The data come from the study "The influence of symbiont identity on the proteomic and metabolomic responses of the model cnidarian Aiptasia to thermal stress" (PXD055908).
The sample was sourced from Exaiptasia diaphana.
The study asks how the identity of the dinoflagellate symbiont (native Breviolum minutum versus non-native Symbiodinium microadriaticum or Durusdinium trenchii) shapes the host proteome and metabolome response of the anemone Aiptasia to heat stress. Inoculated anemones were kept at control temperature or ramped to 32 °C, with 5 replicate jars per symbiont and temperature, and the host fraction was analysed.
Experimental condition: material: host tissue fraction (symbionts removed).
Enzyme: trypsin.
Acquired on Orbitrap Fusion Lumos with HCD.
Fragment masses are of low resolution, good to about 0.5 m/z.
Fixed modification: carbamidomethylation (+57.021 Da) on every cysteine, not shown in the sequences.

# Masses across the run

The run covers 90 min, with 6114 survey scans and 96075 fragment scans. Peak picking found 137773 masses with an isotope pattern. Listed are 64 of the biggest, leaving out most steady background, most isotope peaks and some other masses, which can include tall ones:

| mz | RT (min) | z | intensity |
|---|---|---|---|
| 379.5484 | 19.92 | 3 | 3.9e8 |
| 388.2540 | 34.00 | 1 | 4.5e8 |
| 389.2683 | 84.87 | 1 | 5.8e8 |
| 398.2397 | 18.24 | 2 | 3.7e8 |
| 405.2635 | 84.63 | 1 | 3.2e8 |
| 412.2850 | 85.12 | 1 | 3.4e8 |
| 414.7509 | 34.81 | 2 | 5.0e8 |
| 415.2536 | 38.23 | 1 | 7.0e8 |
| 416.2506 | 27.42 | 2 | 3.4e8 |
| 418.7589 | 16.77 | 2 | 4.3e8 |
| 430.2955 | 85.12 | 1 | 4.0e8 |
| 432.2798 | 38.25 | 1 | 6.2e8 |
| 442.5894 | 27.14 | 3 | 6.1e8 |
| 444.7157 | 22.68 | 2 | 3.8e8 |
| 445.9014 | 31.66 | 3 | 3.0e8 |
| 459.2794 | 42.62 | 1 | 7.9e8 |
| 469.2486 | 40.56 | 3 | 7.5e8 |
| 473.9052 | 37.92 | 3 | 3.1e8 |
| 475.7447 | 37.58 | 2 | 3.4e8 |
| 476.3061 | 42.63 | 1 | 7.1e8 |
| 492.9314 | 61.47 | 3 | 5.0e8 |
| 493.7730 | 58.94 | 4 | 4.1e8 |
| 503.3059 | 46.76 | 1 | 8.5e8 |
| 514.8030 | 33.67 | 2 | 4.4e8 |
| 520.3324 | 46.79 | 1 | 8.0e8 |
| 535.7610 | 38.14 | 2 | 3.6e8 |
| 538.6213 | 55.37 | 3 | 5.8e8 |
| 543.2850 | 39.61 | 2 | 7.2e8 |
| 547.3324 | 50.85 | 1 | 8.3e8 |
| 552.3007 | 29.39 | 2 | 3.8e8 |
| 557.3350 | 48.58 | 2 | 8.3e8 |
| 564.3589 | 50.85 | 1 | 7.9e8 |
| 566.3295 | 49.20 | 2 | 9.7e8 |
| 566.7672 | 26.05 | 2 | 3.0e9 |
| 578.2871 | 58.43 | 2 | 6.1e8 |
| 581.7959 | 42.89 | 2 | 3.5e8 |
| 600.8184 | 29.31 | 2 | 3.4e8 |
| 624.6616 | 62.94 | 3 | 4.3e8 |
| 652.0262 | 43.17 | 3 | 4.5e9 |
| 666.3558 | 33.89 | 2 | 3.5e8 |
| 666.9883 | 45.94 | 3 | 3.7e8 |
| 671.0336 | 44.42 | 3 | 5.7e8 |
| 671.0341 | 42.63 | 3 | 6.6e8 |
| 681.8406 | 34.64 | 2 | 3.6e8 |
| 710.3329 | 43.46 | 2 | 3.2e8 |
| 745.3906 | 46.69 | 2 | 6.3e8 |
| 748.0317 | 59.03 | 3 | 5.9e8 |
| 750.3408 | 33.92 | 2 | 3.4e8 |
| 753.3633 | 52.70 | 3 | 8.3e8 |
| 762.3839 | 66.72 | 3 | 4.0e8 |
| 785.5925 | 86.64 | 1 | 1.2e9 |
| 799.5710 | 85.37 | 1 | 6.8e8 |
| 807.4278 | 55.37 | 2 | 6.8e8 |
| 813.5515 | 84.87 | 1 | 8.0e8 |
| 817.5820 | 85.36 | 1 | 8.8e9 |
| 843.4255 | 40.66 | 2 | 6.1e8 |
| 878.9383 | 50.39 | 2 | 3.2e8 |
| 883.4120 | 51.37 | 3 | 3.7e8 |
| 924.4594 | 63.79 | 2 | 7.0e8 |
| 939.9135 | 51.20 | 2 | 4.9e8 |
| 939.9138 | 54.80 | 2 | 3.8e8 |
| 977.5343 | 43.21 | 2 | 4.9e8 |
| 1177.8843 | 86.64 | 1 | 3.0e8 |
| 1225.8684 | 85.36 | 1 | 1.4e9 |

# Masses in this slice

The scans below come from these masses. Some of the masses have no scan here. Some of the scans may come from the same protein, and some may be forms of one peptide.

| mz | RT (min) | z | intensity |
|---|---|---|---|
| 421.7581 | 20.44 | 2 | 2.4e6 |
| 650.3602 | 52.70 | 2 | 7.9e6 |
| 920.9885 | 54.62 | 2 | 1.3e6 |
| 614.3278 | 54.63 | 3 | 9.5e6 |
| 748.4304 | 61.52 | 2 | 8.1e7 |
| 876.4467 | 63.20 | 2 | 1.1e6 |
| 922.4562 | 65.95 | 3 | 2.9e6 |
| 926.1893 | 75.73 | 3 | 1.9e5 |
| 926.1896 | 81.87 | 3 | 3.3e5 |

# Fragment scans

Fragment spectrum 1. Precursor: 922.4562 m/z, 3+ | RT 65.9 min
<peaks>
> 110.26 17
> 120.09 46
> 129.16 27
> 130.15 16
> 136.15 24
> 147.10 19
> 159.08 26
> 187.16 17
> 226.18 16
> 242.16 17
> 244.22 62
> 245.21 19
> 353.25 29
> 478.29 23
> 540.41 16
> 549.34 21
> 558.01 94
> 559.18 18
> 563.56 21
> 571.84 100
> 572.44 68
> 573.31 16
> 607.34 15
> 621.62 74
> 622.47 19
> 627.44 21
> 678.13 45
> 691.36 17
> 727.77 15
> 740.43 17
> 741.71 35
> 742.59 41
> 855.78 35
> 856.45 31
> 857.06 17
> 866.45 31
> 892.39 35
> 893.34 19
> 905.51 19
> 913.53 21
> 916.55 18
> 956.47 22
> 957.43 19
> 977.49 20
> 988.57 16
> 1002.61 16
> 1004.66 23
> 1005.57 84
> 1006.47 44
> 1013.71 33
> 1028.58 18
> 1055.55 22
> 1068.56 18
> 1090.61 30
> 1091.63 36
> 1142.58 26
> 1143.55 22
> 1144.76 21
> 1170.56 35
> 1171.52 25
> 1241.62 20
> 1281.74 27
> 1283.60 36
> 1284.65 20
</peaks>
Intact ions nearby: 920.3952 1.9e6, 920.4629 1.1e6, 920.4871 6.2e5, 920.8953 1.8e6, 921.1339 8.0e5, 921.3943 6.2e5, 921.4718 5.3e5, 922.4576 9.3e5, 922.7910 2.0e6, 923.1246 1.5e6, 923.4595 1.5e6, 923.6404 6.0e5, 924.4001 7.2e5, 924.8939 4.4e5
Matched peaks: 147.10 -> y1, 244.22 -> y2, 478.29 -> y4, 740.43 -> y6, 956.47 -> y8, 1055.55 -> y9, 1170.56 -> y10, 1283.60 -> y11, 353.25 -> b3, 691.36 -> b6, 892.39 -> b8, 1005.57 -> b9, 1142.58 -> b10, 571.84 -> b10 2+, 1241.62 -> b11, 621.62 -> b11 2+, 678.13 -> b12 2+, 741.71 -> b13 2+, 855.78 -> b15 2+, 905.51 -> b16 2+, 1013.71 -> b18 2+, 129.16 -> y1-H2O, 226.18 -> y2-H2O, 988.57 -> b9-NH3, 1004.66 -> b18-H2O 2+, 977.49 -> a9, 916.55 -> precursor-H2O 3+, 110.26 -> immonium H, 120.09 -> immonium F, 893.34 -> b8 isotope, 1006.47 -> b9 isotope, 1143.55 -> b10 isotope, 1171.52 -> y10 isotope, 1284.65 -> y11 isotope
Putative peptide: (-17.03)-QLQSNHSNLHVLQLDVTDFDSFPK (confidence 99%)

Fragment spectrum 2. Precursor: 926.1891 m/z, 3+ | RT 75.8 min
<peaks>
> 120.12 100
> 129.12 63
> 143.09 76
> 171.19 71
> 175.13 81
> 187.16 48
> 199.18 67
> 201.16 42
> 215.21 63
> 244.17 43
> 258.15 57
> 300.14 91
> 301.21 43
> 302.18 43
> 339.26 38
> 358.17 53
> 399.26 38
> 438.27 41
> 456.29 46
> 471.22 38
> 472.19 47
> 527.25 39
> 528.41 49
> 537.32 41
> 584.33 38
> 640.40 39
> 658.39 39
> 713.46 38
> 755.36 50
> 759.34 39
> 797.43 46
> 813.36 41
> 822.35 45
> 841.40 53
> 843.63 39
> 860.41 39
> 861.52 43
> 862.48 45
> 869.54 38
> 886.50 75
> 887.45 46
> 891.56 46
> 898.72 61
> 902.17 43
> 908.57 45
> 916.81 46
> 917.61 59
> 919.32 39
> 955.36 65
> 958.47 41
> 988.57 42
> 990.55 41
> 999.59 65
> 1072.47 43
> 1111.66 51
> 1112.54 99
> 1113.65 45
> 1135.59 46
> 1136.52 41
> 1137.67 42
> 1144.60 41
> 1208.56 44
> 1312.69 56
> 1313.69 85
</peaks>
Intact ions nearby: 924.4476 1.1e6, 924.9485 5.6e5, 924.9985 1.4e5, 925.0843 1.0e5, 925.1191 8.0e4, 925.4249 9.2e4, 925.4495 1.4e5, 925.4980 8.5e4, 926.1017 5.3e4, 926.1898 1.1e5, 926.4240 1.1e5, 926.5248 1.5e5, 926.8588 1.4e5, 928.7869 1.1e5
Matched peaks: 175.13 -> y1, 658.39 -> y6, 886.50 -> y8, 999.59 -> y9, 1112.54 -> y10, 841.40 -> y16 2+, 898.72 -> y17 2+, 955.36 -> y18 2+, 1111.66 -> y21 2+, 199.18 -> b2, 456.29 -> b4, 755.36 -> b7, 438.27 -> b4-H2O, 171.19 -> a2, 300.14 -> a3, 887.45 -> y8 isotope, 1113.65 -> y10 isotope
Putative peptide: VVEQVAEILDGKGLNVLLNNAGILER (confidence 90%)

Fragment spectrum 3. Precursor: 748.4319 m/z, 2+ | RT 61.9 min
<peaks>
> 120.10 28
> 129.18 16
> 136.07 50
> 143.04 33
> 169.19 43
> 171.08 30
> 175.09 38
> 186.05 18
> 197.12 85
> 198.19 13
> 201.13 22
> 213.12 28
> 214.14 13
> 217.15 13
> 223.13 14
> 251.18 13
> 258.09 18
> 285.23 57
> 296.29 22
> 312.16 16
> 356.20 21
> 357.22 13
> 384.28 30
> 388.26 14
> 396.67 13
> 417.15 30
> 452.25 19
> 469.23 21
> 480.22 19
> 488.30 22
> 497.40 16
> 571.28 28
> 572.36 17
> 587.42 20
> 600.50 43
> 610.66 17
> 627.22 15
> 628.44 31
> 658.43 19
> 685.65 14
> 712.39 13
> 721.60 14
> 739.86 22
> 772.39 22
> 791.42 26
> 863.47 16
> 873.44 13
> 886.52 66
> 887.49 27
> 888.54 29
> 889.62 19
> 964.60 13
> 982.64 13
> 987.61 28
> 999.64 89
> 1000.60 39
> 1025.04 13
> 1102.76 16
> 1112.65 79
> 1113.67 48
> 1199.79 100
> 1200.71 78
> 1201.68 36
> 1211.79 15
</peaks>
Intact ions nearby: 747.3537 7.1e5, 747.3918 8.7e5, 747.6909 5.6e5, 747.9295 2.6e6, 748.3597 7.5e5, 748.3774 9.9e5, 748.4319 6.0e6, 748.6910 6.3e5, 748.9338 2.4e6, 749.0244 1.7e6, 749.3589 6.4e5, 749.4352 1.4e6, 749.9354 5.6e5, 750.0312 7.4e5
Compared with scan 2, the neutral mass is about 1280.70 Da lighter. Recurring here: that scan's y1, y6, y8, y9 and y10.
Matched peaks: 175.09 -> y1, 417.15 -> y3, 587.42 -> y5, 658.43 -> y6, 772.39 -> y7, 886.52 -> y8, 999.64 -> y9, 1112.65 -> y10, 1211.79 -> y11, 171.08 -> b2, 285.23 -> b3, 384.28 -> b4, 497.40 -> b5, 610.66 -> b6, 982.64 -> y9-NH3, 480.22 -> b5-NH3, 143.04 -> a2, 356.20 -> a4, 469.23 -> a5, 887.49 -> y8 isotope, 1000.60 -> y9 isotope, 1113.67 -> y10 isotope
Putative peptide: GLNVLLNNAGILER (confidence 99%)

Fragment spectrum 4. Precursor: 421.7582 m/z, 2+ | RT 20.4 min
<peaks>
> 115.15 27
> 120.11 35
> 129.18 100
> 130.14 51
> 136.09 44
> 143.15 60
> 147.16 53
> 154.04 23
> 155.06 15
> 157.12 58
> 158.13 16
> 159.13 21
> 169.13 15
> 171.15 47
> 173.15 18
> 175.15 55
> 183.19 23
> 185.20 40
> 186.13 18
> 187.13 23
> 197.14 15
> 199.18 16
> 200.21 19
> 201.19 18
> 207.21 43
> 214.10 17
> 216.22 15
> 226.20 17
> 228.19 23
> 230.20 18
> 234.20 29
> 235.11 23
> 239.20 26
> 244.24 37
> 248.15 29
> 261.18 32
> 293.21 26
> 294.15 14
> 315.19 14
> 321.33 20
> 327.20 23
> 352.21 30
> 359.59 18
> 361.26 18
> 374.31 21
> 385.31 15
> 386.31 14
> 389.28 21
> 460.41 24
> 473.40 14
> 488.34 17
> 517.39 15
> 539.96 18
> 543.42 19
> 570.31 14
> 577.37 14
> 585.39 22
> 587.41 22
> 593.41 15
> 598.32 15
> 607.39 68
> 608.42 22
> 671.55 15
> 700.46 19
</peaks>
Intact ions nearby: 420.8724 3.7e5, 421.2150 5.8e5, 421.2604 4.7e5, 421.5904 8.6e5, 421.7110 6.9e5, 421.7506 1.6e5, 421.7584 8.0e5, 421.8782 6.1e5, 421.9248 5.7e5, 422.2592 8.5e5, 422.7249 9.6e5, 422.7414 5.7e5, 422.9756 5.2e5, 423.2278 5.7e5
Matched peaks: 147.16 -> y1, 261.18 -> y2, 374.31 -> y3, 473.40 -> y4, 587.41 -> y5, 700.46 -> y6, 143.15 -> b2, 129.18 -> y1-H2O, 352.21 -> b4-H2O, 115.15 -> a2, 228.19 -> a3
Putative peptide: AALNVINK (confidence 95%)

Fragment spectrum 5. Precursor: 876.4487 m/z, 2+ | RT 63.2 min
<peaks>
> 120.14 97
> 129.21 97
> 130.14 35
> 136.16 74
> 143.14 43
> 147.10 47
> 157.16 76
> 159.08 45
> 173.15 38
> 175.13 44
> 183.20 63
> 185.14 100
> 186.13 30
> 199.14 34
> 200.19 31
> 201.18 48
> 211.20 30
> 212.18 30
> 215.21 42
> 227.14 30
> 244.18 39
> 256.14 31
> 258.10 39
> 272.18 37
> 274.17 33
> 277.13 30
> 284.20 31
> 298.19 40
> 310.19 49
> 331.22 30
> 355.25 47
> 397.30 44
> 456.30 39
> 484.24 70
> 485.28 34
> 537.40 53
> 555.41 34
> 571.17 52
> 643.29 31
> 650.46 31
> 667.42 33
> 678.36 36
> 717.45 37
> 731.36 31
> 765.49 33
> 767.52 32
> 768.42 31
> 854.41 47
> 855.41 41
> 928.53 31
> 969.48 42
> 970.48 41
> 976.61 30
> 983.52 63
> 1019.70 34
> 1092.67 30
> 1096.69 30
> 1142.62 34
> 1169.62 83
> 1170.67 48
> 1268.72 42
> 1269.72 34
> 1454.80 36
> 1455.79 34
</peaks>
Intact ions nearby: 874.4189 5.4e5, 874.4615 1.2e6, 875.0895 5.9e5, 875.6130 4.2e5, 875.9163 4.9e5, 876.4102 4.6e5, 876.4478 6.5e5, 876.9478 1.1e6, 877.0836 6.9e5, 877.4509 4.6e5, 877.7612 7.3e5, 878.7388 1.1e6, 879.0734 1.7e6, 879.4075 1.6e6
Matched peaks: 147.10 -> y1, 310.19 -> y2, 537.40 -> y4, 767.52 -> y6, 854.41 -> y7, 969.48 -> y8, 1169.62 -> y10, 1268.72 -> y11, 1454.80 -> y13, 185.14 -> b2, 298.19 -> b3, 355.25 -> b4, 484.24 -> b5, 157.16 -> a2, 136.16 -> immonium Y, 1170.67 -> y10 isotope, 1269.72 -> y11 isotope, 1455.79 -> y13 isotope
Putative peptide: SPIGEVTVDSMVNLYK (confidence 99%)

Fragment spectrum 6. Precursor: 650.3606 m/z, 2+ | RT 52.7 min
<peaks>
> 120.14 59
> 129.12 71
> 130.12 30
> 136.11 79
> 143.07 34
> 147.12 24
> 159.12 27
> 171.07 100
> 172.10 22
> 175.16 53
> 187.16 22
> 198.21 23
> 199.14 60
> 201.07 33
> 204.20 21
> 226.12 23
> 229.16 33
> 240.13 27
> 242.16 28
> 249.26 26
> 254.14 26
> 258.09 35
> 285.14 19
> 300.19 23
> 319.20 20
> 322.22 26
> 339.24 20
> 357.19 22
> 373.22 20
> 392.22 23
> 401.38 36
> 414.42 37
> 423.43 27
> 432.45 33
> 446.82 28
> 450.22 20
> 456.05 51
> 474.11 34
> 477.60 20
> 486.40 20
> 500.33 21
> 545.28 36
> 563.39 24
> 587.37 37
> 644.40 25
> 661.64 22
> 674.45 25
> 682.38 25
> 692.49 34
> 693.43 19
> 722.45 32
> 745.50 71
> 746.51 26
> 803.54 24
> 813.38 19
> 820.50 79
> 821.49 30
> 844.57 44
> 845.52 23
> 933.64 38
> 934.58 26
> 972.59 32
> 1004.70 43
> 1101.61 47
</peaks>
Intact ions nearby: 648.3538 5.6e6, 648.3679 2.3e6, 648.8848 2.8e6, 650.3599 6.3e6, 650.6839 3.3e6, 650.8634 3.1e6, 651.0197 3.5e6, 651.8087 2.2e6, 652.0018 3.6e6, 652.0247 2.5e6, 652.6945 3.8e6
Against scan 2, this peptide measures about 1476.84 Da lighter. Recurring here: scan 2's b2 and b4. Moved by the same mass, divided by the ion's charge: scan 2's y21 2+ to 373.22 (y7 2+ here).
Matched peaks: 147.12 -> y1, 204.20 -> y2, 319.20 -> y3, 432.45 -> y4, 545.28 -> y5, 674.45 -> y6, 745.50 -> y7, 373.22 -> y7 2+, 844.57 -> y8, 972.59 -> y9, 1101.61 -> y10, 199.14 -> b2, 456.05 -> b4, 129.12 -> y1-H2O, 187.16 -> y2-NH3, 171.07 -> a2, 300.19 -> a3, 746.51 -> y7 isotope, 845.52 -> y8 isotope
Putative peptide: VVEQVAEILDGK (confidence 99%)

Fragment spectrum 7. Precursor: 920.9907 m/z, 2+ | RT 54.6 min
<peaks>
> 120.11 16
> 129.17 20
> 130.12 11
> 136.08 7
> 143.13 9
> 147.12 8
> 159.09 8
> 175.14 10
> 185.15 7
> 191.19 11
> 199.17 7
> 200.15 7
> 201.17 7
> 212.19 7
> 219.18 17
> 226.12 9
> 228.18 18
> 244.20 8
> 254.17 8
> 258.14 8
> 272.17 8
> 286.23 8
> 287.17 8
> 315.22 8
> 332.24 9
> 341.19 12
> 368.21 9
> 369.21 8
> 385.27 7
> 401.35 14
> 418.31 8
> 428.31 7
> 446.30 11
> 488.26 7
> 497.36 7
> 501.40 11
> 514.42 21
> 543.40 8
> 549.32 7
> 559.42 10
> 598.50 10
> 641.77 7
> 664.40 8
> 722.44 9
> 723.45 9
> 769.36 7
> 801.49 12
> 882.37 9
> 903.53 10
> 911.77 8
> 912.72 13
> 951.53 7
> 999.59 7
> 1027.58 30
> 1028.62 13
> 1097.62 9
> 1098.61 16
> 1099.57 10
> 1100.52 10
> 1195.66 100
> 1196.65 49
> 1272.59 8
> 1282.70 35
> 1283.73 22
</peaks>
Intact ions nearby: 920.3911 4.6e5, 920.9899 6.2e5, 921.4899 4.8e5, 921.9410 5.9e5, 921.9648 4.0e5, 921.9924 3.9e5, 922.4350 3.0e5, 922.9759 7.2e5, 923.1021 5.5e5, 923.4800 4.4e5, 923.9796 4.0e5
Matched peaks: 175.14 -> y1, 664.40 -> y6, 801.49 -> y7, 1027.58 -> y9, 514.42 -> y9 2+, 1098.61 -> y10, 1195.66 -> y11, 598.50 -> y11 2+, 1282.70 -> y12, 219.18 -> b2, 332.24 -> b3, 446.30 -> b4, 559.42 -> b5, 228.18 -> y2-H2O, 401.35 -> y4-NH3, 201.17 -> b2-H2O, 428.31 -> b4-H2O, 191.19 -> a2, 120.11 -> immonium F, 1028.62 -> y9 isotope, 1099.57 -> y10 isotope, 1196.65 -> y11 isotope, 1283.73 -> y12 isotope
Putative peptide: AFLNLSPAPEHVFATAR (confidence 99%)

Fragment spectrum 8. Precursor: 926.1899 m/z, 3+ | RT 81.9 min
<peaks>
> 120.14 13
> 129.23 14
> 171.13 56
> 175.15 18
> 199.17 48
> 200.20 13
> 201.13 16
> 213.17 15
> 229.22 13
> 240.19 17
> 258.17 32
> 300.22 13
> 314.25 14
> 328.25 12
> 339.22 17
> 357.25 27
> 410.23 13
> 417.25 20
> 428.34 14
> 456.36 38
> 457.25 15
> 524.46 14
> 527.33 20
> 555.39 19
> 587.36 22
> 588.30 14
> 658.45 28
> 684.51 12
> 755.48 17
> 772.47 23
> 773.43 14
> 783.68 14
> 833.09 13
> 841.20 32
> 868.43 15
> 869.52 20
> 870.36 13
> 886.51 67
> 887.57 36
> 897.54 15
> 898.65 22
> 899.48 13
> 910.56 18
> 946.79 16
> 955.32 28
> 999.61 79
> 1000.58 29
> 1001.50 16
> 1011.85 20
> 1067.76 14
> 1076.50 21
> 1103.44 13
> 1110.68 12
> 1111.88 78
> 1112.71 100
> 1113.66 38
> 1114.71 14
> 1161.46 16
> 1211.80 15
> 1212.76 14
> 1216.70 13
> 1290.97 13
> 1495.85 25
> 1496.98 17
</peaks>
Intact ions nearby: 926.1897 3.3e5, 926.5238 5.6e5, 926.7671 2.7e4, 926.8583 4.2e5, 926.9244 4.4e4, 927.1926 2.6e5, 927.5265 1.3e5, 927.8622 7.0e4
The same precursor as scan 2, but 6 min later. The peaks in common include scan 2's y6, y8, y9, y10, y16 2+, y17 2+, y18 2+ and y21 2+.
Matched peaks: 175.15 -> y1, 417.25 -> y3, 587.36 -> y5, 658.45 -> y6, 772.47 -> y7, 886.51 -> y8, 999.61 -> y9, 1112.71 -> y10, 1211.80 -> y11, 1495.85 -> y14, 841.20 -> y16 2+, 898.65 -> y17 2+, 955.32 -> y18 2+, 1011.85 -> y19 2+, 1076.50 -> y20 2+, 1111.88 -> y21 2+, 1161.46 -> y22 2+, 199.17 -> b2, 328.25 -> b3, 456.36 -> b4, 555.39 -> b5, 755.48 -> b7, 783.68 -> b15 2+, 833.09 -> b16 2+, 869.52 -> y8-NH3, 171.13 -> a2, 300.22 -> a3, 527.33 -> a5, 868.43 -> b8 or y8-H2O, 457.25 -> b4 isotope, 773.43 -> y7 isotope, 870.36 -> y8-NH3 isotope, 887.57 -> y8 isotope, 1000.58 -> y9 isotope, 1113.66 -> y10 isotope, 1212.76 -> y11 isotope, 1496.98 -> y14 isotope
Putative peptide: VVEQVAEILDGKGLNVLLNNAGILER (confidence 99%)

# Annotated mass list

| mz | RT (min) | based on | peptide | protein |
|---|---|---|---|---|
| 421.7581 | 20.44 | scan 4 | AALNVINK | a variant or close relative of Uncharacterized protein (A0A913YU08) |
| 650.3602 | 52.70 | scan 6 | VVEQVAEILDGK | Uncharacterized protein (A0A913YU08) |
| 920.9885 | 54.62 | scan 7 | AFLNLSPAPEHVFATAR | Uncharacterized protein (A0A913YU08) |
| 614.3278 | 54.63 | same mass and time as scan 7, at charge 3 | AFLNLSPAPEHVFATAR | Uncharacterized protein (A0A913YU08) |
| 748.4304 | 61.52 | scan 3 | GLNVLLNNAGILER | Uncharacterized protein (A0A913YU08) |
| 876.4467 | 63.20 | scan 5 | SPIGEVTVDSMVNLYK | Uncharacterized protein (A0A913YU08) |
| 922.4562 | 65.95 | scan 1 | (-17.03)-QLQSNHSNLHVLQLDVTDFDSFPK | Uncharacterized protein (A0A913YU08) |
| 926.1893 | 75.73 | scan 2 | VVEQVAEILDGKGLNVLLNNAGILER | Uncharacterized protein (A0A913YU08) |
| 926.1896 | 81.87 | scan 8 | VVEQVAEILDGKGLNVLLNNAGILER | Uncharacterized protein (A0A913YU08) |

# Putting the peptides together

- Scans 1, 2, 3, 4, 5, 6, 7 and 8: 7 peptides of Uncharacterized protein (A0A913YU08) or of its close relatives.